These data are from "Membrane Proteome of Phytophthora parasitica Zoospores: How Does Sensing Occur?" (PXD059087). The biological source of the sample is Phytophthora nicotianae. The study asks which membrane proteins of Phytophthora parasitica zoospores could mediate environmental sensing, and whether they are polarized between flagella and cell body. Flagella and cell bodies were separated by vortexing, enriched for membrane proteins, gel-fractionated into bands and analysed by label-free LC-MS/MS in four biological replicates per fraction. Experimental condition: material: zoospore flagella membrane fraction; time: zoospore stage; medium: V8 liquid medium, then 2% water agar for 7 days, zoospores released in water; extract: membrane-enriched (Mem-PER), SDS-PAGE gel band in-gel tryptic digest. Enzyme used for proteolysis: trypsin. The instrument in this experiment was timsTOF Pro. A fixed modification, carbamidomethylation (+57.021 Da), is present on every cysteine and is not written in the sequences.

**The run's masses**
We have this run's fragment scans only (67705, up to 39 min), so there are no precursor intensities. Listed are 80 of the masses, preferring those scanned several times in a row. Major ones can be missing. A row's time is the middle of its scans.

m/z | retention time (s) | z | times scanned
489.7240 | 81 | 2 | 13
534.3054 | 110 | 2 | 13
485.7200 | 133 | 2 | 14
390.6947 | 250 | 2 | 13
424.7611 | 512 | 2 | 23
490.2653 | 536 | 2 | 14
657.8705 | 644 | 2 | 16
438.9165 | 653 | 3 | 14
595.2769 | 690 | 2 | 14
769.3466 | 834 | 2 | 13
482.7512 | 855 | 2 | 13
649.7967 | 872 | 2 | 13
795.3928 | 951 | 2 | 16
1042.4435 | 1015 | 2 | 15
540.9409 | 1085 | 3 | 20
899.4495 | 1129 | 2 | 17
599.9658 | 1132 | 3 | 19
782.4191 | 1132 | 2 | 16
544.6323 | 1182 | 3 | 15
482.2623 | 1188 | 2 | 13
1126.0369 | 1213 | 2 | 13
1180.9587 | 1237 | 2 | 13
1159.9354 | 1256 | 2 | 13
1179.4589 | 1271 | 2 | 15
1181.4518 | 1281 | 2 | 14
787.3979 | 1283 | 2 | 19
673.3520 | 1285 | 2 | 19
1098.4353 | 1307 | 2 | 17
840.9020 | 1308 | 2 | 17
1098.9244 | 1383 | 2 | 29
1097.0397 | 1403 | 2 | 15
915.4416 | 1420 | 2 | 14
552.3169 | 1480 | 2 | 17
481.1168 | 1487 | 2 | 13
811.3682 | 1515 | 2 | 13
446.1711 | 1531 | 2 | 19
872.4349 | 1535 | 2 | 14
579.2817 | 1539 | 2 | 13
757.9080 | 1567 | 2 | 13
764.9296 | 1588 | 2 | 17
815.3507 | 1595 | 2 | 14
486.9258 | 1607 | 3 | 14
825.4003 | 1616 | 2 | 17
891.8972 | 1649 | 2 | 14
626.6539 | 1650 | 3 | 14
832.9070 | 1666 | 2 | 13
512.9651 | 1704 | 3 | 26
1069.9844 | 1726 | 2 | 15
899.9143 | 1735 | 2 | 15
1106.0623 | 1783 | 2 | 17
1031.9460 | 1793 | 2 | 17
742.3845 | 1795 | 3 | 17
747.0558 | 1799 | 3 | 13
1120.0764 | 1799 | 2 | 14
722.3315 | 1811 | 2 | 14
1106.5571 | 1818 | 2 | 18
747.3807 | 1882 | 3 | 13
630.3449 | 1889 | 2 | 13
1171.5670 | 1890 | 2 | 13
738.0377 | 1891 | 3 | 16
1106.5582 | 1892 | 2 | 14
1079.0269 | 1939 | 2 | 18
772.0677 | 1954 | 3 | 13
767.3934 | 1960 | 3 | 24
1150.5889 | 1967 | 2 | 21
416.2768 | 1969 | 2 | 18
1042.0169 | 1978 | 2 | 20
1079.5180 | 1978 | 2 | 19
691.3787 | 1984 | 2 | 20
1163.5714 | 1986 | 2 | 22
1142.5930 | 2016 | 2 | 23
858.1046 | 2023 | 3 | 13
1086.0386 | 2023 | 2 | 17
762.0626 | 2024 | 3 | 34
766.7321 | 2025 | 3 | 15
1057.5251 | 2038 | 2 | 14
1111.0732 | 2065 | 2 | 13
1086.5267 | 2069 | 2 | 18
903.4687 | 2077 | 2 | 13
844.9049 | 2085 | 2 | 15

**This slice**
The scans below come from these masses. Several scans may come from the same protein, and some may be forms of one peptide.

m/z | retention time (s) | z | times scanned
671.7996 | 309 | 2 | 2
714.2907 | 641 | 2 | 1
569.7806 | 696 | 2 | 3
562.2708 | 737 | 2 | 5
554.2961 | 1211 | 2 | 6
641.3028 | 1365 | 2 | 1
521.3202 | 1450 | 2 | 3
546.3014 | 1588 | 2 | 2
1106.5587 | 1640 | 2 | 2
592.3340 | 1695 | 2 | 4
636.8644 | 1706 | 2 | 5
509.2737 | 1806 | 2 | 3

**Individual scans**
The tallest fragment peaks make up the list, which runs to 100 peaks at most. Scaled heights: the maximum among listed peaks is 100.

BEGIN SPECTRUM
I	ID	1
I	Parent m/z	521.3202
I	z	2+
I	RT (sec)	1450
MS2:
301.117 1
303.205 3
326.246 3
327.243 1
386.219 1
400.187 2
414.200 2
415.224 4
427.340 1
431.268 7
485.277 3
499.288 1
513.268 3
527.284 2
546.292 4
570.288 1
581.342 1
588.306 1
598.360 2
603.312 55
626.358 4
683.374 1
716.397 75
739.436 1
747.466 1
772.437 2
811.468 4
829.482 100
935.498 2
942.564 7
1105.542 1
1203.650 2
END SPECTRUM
Explained peaks: 303.205 y3 +VGK; 431.268 y5 +GA; 546.292 y6 +D; 603.312 y7 +G; 716.397 y8 +L; 829.482 y9 +I; 942.564 y10 +I; 326.246 b3 +VII; 739.436 b8; 811.468 y9-H2O; 301.117 internal-GDGA
Candidate: VIILGDGAVGK
How sure: 0.99
Protein: Ras-related protein Rab-28 (AM587_10015244, A0A0W8BYM0)

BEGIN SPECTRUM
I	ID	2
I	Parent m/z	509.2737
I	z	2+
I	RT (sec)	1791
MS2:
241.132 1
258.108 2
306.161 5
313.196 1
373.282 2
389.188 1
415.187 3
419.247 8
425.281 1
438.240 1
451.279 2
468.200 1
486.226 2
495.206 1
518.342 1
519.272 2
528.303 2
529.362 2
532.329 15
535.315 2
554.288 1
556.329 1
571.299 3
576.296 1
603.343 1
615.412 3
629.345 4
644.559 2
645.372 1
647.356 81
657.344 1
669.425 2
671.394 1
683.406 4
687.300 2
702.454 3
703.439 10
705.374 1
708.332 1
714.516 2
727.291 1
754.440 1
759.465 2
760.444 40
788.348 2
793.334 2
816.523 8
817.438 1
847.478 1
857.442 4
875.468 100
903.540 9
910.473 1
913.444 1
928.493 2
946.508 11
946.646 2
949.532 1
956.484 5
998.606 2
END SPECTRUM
Explained peaks: 306.161 y2 +MR; 419.247 y3 +L; 532.329 y4 +L; 647.356 y5 +D; 760.444 y6 +I; 875.468 y7 +D; 438.240 y7 2+; 946.508 y8 +A; 258.108 b3 +AAD; 486.226 b5 +ID; 629.345 y5-H2O; 928.493 y8-H2O; 415.187 internal-ADID
Candidate: AADIDLLMR
How sure: 0.99
Protein: 1,3-beta-glucan synthase (L914_12187, W2N2I9)

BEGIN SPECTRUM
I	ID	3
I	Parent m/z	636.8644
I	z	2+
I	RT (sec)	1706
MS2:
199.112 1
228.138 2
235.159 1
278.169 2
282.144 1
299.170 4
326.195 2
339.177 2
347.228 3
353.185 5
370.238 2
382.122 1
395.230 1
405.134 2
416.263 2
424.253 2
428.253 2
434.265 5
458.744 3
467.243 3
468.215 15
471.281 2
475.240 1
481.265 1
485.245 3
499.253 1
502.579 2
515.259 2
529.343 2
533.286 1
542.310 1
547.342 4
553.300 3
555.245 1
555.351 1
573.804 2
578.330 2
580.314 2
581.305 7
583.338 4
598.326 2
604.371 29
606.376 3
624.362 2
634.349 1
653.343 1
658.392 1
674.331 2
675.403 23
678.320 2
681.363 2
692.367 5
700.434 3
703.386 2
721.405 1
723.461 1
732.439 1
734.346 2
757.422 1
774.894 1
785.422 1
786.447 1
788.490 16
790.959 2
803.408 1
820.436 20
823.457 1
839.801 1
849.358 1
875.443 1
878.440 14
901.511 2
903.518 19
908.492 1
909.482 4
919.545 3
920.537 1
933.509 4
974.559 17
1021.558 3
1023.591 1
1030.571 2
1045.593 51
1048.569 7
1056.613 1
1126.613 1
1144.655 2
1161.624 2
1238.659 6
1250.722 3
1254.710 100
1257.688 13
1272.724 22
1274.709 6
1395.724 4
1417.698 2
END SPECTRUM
Explained peaks: 347.228 y3 +LSK; 434.265 y4 +S; 547.342 y5 +I; 604.371 y6 +G; 675.403 y7 +A; 788.490 y8 +L; 903.518 y9 +D; 974.559 y10 +A; 1045.593 y11 +A; 1144.655 y12 +V; 228.138 b2 +QV; 299.170 b3 +A; 485.245 b5 +AD; 598.326 b6 +L; 1126.613 b12; 529.343 y5-H2O; 282.144 b3-NH3; 353.185 b4-NH3; 468.215 b5-NH3; 580.314 b6-H2O; 908.492 b10-H2O; 909.482 b10-NH3; 1021.558 b11-H2O; 1272.724 p
Candidate: QVAADLAGISLSK
How sure: 0.99
Protein: Ras-related protein Rab-28 (AM587_10015244, A0A0W8BYM0)

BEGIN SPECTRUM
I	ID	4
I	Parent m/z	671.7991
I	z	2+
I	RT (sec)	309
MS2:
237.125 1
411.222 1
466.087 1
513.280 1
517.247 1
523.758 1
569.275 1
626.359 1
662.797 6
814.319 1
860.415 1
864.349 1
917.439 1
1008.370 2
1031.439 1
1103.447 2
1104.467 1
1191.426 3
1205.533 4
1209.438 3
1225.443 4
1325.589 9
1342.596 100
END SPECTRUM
Explained peaks: 411.222 y3 +TYK; 860.415 y7; 1104.467 y9 +ED; 1205.533 y10 +T; 662.797 p-H2O 2+; 1342.596 p
Candidate: HTEDNFSTTYK
How sure: 0.90
Protein: Ras-related protein Rab-28 (AM587_10015244, A0A0W8BYM0)

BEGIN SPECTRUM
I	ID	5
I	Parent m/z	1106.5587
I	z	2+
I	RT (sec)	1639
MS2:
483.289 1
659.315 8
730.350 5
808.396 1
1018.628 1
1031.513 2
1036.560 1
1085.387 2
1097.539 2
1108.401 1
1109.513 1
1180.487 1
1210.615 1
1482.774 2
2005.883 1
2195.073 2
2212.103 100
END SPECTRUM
Explained peaks: 659.315 y6; 730.350 y7 +A; 808.396 y16 2+; 483.289 b5; 1482.774 b15; 1097.539 p-H2O 2+; 2212.103 p
Candidate: GQLAINNNPLSSSSVAPDANSR
How sure: 0.60
Protein: 1,3-beta-glucan synthase (L914_12187, W2N2I9), if the peptide is right

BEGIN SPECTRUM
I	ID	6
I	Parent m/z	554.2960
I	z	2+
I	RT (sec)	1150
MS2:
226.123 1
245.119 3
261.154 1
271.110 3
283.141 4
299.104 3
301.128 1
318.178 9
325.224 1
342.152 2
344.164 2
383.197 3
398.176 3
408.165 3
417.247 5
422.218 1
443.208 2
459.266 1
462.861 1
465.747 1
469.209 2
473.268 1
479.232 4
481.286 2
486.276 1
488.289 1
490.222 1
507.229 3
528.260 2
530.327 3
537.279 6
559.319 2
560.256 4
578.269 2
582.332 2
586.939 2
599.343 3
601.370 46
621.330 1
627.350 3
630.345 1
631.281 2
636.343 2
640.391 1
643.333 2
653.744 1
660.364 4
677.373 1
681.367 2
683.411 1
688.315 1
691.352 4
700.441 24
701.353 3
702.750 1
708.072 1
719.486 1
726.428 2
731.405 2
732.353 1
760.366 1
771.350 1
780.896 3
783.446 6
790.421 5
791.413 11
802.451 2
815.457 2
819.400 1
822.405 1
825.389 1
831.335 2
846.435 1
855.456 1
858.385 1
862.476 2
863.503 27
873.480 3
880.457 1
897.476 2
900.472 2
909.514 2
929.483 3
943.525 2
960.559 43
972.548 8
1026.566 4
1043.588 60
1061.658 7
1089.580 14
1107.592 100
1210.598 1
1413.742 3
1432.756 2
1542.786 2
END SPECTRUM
Explained peaks: 261.154 y2 +NK; 318.178 y3 +G; 417.247 y4 +V; 530.327 y5 +L; 601.370 y6 +A; 700.441 y7 +V; 863.503 y8 +Y; 960.559 y9 +P; 408.165 b3 +M[+15.9949]PY; 507.229 b4 +V; 578.269 b5 +A; 691.352 b6 +L; 790.421 b7 +V; 683.411 y7-NH3; 943.525 y9-NH3; 344.164 b3-CH4SO; 560.256 b5-H2O; 627.350 b6-CH4SO; 783.446 b8-CH4SO; 479.232 a4; 1107.592 p
Candidate: M[+15.9949]PYVALVGNK
How sure: 0.99
Protein: Ras-related protein Rab-28 (AM587_10015244, A0A0W8BYM0)

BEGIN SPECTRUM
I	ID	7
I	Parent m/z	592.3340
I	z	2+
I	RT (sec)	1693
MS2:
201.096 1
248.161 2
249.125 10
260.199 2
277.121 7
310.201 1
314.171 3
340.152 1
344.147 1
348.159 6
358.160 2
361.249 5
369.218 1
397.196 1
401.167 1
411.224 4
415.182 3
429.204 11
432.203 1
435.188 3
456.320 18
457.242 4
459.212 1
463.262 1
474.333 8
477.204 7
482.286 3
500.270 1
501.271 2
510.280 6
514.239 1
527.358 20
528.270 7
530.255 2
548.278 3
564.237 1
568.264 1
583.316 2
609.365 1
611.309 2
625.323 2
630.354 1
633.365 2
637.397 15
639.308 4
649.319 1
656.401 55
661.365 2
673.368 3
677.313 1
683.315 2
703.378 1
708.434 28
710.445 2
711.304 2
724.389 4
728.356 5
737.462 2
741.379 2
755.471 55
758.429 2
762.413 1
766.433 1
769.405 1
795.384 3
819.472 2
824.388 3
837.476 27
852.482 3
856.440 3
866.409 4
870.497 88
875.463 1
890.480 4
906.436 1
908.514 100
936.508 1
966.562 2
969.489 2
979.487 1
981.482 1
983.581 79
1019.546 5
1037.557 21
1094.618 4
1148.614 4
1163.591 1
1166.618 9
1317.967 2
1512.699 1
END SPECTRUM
Explained peaks: 260.199 y2 +LK; 456.320 y4 +PV; 527.358 y5 +A; 656.401 y6 +E; 755.471 y7 +V; 870.497 y8 +D; 983.581 y9 +L; 314.171 b3 +AEL; 429.204 b4 +D; 528.270 b5 +V; 728.356 b7 +EA; 1037.557 b10 +PVL; 737.462 y7-H2O; 852.482 y8-H2O; 966.562 y9-NH3; 1094.618 y10-H2O; 639.308 b6-H2O; 1019.546 b10-H2O; 340.152 internal-ELD-H2O; 344.147 internal-DVE; 358.160 internal-ELD; 415.182 internal-DVEA
Candidate: AELDVEAPVLK
How sure: 0.99
Protein: Ras-related protein Rab-28 (AM587_10015244, A0A0W8BYM0)

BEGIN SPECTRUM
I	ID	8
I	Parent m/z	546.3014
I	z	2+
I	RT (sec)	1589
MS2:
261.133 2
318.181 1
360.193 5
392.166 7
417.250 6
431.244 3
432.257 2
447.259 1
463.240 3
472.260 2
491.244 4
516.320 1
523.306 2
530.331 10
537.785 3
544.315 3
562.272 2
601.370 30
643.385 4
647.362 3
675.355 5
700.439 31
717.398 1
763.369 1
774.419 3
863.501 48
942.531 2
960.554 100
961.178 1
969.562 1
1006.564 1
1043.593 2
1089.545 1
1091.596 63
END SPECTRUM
Relative to scan 6, this peptide measures about 15.99 Da lighter. The peaks in common include scan 6's y3, y4, y5, y6, y7, y8 and y9. Moved by the same mass: scan 6's b3 to 392.166, b5 to 562.272, b6 to 675.355, b7 to 774.419.
Explained peaks: 318.181 y3 +GNK; 417.250 y4 +V; 530.331 y5 +L; 601.370 y6 +A; 700.439 y7 +V; 863.501 y8 +Y; 432.257 y8 2+; 960.554 y9 +P; 392.166 b3 +MPY; 562.272 b5 +VA; 675.355 b6 +L; 774.419 b7 +V; 647.362 a6; 537.785 p-NH3 2+; 1091.596 p; 360.193 internal-PYV; 447.259 internal-YVAL; 544.315 internal-PYVAL; 643.385 internal-PYVALV
Candidate: MPYVALVGNK
How sure: 0.99
Protein: Ras-related protein Rab-28 (AM587_10015244, A0A0W8BYM0)

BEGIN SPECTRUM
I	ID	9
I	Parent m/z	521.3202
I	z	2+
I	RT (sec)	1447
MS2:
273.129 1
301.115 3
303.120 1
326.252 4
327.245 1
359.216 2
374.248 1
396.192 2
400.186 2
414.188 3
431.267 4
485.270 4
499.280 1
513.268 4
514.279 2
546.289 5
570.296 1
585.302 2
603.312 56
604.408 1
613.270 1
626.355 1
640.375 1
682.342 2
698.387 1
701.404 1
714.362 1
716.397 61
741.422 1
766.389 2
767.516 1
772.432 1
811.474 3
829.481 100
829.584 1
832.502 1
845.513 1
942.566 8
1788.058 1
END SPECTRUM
The same precursor as scan 1 and at about the same time. Shared peaks include that scan's y5, y6, y7, y8, y9 and y10.
Explained peaks: 431.267 y5; 546.289 y6 +D; 603.312 y7 +G; 716.397 y8 +L; 829.481 y9 +I; 942.566 y10 +I; 585.302 y7-H2O; 698.387 y8-H2O; 811.474 y9-H2O; 301.115 internal-GDGA
Candidate: VIILGDGAVGK
How sure: 0.99
Protein: Ras-related protein Rab-28 (AM587_10015244, A0A0W8BYM0)

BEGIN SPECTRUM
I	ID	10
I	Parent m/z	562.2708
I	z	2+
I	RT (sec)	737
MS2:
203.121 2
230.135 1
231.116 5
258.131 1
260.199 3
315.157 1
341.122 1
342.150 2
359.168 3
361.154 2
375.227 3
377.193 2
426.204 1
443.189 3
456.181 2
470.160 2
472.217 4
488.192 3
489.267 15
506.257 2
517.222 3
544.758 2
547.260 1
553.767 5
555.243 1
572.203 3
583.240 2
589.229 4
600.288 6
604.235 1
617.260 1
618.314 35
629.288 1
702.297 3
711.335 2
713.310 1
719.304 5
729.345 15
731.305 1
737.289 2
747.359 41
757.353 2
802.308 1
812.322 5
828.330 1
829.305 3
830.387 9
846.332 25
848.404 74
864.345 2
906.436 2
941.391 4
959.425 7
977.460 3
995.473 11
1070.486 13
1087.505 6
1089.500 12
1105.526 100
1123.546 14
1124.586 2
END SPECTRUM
Explained peaks: 260.199 y2 +LK; 375.227 y3 +D; 489.267 y4 +N; 618.314 y5 +E; 747.359 y6 +E; 848.404 y7 +T; 995.473 y8 +F; 864.345 b7; 729.345 y6-H2O; 830.387 y7-H2O; 977.460 y8-H2O; 617.260 b5-H2O; 731.305 b6-H2O; 846.332 b7-H2O; 959.425 b8-H2O
Candidate: QFTEENDLK
How sure: 0.99
Protein: Ras-related protein Rab-28 (AM587_10015244, A0A0W8BYM0)

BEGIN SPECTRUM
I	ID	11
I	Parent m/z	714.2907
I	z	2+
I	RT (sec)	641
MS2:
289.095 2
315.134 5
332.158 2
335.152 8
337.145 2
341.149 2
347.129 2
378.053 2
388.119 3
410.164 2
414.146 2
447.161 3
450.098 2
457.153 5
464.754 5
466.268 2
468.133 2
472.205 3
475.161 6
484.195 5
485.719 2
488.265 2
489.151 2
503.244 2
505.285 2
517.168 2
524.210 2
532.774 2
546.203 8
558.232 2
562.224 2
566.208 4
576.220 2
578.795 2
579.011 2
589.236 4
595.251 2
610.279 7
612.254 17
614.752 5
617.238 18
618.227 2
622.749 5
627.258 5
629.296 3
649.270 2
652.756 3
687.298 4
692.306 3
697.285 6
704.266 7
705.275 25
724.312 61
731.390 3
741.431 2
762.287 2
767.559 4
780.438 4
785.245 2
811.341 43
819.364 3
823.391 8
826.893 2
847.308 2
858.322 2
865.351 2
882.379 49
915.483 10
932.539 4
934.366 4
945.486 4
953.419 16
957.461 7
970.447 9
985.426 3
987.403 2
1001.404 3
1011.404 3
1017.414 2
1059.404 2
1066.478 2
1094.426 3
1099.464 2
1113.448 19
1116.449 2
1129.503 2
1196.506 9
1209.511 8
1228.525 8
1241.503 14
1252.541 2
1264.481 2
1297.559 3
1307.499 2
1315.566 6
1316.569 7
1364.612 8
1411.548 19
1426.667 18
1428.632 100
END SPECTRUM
Explained peaks: 335.152 y2 +CR; 627.258 y4 +YE; 724.312 y5 +P; 811.341 y6 +S; 882.379 y7 +A; 953.419 y8 +A; 1113.448 y9 +C; 1241.503 y10 +Q; 315.134 b3 +DAQ; 475.161 b4 +C; 546.203 b5 +A; 617.238 b6 +A; 704.266 b7 +S; 447.161 y3-NH3; 865.351 y7-NH3; 612.254 y10-H2O 2+; 457.153 b4-H2O; 705.275 p-H2O 2+; 289.095 internal-QC
Candidate: DAQCAASPYECR
How sure: 0.99
Protein: Myb protein J (AM587_10017213, W2K633)

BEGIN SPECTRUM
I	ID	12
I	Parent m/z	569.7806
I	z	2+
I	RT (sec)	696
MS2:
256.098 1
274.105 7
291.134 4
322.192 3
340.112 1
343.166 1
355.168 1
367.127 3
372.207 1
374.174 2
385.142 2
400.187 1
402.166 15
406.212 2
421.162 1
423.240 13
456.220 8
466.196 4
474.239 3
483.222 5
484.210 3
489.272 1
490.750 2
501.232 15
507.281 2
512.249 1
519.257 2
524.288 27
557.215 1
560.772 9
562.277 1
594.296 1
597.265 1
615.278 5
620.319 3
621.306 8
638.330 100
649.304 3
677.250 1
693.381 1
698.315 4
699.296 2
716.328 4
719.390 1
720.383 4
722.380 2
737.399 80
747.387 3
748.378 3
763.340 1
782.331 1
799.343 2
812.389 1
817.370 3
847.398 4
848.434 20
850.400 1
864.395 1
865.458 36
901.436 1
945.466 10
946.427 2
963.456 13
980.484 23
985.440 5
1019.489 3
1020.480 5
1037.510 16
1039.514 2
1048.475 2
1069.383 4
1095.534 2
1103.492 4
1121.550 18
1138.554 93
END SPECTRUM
Explained peaks: 322.192 y2 +FR; 423.240 y3 +T; 524.288 y4 +T; 638.330 y5 +N; 737.399 y6 +V; 865.458 y7 +Q; 980.484 y8 +D; 490.750 y8 2+; 1037.510 y9 +G; 519.257 y9 2+; 274.105 b3 +TGD; 402.166 b4 +Q; 501.232 b5 +V; 615.278 b6 +N; 716.328 b7 +T; 817.370 b8 +T; 406.212 y3-NH3; 620.319 y5-H2O; 621.306 y5-NH3; 719.390 y6-H2O; 720.383 y6-NH3; 848.434 y7-NH3; 963.456 y8-NH3; 1019.489 y9-H2O; 1020.480 y9-NH3; 256.098 b3-H2O; 385.142 b4-NH3; 483.222 b5-H2O; 484.210 b5-NH3; 597.265 b6-H2O; 698.315 b7-H2O; 699.296 b7-NH3; 946.427 b9-H2O; 560.772 p-H2O 2+; 1138.554 p; 343.166 internal-DQV; 400.187 internal-GDQV
Candidate: TGDQVNTTFR
How sure: 0.99
Protein: Ras-related protein Rab-28 (AM587_10015244, A0A0W8BYM0)

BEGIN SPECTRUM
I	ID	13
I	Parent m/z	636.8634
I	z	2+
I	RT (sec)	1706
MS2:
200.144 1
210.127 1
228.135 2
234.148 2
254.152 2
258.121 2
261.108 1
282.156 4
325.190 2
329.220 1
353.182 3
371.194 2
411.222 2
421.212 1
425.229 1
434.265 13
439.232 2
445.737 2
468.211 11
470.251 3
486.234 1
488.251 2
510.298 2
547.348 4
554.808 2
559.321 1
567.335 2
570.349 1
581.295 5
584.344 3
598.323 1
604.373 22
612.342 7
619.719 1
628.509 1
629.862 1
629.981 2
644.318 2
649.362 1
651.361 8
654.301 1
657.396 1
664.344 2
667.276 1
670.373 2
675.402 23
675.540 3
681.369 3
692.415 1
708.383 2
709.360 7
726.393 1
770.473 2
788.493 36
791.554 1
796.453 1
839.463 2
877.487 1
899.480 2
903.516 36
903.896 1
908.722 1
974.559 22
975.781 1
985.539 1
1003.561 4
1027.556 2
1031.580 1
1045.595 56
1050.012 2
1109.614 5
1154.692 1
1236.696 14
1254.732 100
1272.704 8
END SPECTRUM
Same precursor as scan 3 and at about the same time. Shared peaks include that scan's y4, y5, y6, y7, y8, y9, y10 and y11.
Explained peaks: 234.148 y2 +SK; 434.265 y4 +SL; 547.348 y5 +I; 604.373 y6 +G; 675.402 y7 +A; 788.493 y8 +L; 903.516 y9 +D; 974.559 y10 +A; 1045.595 y11 +A; 228.135 b2 +QV; 598.323 b6; 726.393 b8 +AG; 839.463 b9 +I; 329.220 y3-H2O; 657.396 y7-H2O; 770.473 y8-H2O; 210.127 b2-H2O; 353.182 b4-NH3; 468.211 b5-NH3; 581.295 b6-NH3; 651.361 b7-H2O; 708.383 b8-H2O; 709.360 b8-NH3; 200.144 a2; 371.194 internal-AADL
Candidate: QVAADLAGISLSK
How sure: 0.99
Protein: Ras-related protein Rab-28 (AM587_10015244, A0A0W8BYM0)

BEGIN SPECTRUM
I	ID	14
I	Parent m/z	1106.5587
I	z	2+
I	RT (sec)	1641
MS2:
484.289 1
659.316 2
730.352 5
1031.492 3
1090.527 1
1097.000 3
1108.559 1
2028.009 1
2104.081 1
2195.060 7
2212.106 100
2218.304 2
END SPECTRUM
Explained peaks: 659.316 y6; 730.352 y7 +A; 1090.527 y11; 2212.106 p
Candidate: GQLAINNNPLSSSSVAPDANSR
How sure: 0.60
Protein: 1,3-beta-glucan synthase (L914_12187, W2N2I9), if the peptide is right

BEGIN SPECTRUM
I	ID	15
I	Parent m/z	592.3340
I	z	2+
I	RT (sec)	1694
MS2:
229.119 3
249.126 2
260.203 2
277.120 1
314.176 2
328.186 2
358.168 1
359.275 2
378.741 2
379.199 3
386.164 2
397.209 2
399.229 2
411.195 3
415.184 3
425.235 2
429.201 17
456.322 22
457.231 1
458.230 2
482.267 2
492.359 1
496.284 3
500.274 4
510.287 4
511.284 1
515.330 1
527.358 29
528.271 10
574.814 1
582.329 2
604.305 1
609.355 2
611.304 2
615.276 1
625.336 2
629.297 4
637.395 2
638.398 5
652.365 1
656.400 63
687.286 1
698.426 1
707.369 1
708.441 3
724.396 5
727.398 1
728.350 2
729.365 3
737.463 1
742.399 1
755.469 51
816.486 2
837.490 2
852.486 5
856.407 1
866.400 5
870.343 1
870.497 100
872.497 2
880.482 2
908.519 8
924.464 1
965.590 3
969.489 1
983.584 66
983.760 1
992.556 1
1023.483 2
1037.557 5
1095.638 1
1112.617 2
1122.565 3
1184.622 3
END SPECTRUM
The same precursor as scan 7 and at about the same time. The peaks in common include that scan's b7, b10, y4, y5, y6, y7, y8 and y9.
Explained peaks: 456.322 y4; 527.358 y5 +A; 656.400 y6 +E; 755.469 y7 +V; 870.497 y8 +D; 983.584 y9 +L; 1112.617 y10 +E; 314.176 b3 +AEL; 429.201 b4 +D; 528.271 b5 +V; 728.350 b7 +EA; 924.464 b9 +PV; 1037.557 b10 +L; 638.398 y6-H2O; 737.463 y7-H2O; 852.486 y8-H2O; 411.195 b4-H2O; 500.274 a5; 229.119 internal-LD; 328.186 internal-LDV; 397.209 internal-VEAP; 415.184 internal-DVEA; 457.231 internal-ELDV
Candidate: AELDVEAPVLK
How sure: 0.99
Protein: Ras-related protein Rab-28 (AM587_10015244, A0A0W8BYM0)

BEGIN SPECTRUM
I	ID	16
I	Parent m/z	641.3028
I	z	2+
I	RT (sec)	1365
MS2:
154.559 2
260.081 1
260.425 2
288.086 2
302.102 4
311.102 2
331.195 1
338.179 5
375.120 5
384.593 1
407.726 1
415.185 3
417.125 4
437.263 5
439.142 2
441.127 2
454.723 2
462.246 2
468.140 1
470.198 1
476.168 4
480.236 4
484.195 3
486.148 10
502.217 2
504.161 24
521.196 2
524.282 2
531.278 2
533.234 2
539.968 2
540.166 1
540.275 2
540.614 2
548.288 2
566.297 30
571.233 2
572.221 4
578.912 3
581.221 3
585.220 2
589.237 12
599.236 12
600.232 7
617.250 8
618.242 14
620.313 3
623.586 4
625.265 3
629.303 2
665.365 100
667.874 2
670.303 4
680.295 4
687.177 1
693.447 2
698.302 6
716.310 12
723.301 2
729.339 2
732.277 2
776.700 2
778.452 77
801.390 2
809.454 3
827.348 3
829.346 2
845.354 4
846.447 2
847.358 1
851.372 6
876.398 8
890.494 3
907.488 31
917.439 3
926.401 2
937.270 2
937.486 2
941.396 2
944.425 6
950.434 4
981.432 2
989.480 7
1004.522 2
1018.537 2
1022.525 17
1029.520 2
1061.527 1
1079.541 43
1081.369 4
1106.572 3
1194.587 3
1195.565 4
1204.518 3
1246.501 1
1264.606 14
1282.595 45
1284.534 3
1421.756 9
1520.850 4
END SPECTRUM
Explained peaks: 338.179 y2 +YR; 566.297 y4 +EV; 665.365 y5 +V; 778.452 y6 +I; 907.488 y7 +E; 1022.525 y8 +D; 1079.541 y9 +G; 540.275 y9 2+; 1194.587 y10 +D; 375.120 b4; 504.161 b5 +E; 617.250 b6 +I; 716.310 b7 +V; 845.354 b8 +E; 944.425 b9 +V; 548.288 y4-H2O; 1004.522 y8-H2O; 1061.527 y9-H2O; 531.278 y9-H2O 2+; 486.148 b5-H2O; 599.236 b6-H2O; 698.302 b7-H2O; 827.348 b8-H2O; 926.401 b9-H2O; 476.168 a5; 288.086 internal-DGD; 302.102 internal-GDE; 415.185 internal-GDEI; 417.125 internal-DGDE
Candidate: SDGDEIVEVYR
How sure: 0.99
Protein: 1,3-beta-glucan synthase (L914_12187, W2N2I9)

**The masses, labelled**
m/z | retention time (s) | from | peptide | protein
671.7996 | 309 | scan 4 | HTEDNFSTTYK | Ras-related protein Rab-28 (A0A0W8BYM0)
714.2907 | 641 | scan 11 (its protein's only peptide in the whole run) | DAQCAASPYECR | Myb protein J (W2K633) (rests on one peptide)
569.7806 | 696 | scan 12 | TGDQVNTTFR | Ras-related protein Rab-28 (A0A0W8BYM0)
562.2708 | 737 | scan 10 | QFTEENDLK | Ras-related protein Rab-28 (A0A0W8BYM0)
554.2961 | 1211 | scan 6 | M[+15.9949]PYVALVGNK | Ras-related protein Rab-28 (A0A0W8BYM0)
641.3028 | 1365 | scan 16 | SDGDEIVEVYR | 1,3-beta-glucan synthase (W2N2I9)
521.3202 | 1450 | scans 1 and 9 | VIILGDGAVGK | Ras-related protein Rab-28 (A0A0W8BYM0)
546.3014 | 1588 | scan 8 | MPYVALVGNK | Ras-related protein Rab-28 (A0A0W8BYM0)
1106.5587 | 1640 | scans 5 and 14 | GQLAINNNPLSSSSVAPDANSR (uncertain) | 1,3-beta-glucan synthase (W2N2I9), if the peptide is right
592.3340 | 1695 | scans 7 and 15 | AELDVEAPVLK | Ras-related protein Rab-28 (A0A0W8BYM0)
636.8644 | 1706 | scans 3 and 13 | QVAADLAGISLSK | Ras-related protein Rab-28 (A0A0W8BYM0)
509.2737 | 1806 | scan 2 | AADIDLLMR | 1,3-beta-glucan synthase (W2N2I9)

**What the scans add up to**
- Scans 1, 3, 4, 6, 7, 8, 9, 10, 12, 13 and 15: 7 peptides of Ras-related protein Rab-28 (AM587_10015244, A0A0W8BYM0). These scans cover residues 29-39, 46-56, 134-143, 159-167 and 175-208 of its 237 residues.
- Scans 2 and 16: 2 peptides of 1,3-beta-glucan synthase (L914_12187, W2N2I9). These scans cover residues 1044-1052 and 1084-1094 of its 2286 residues. Scans 5 and 14 may belong here too.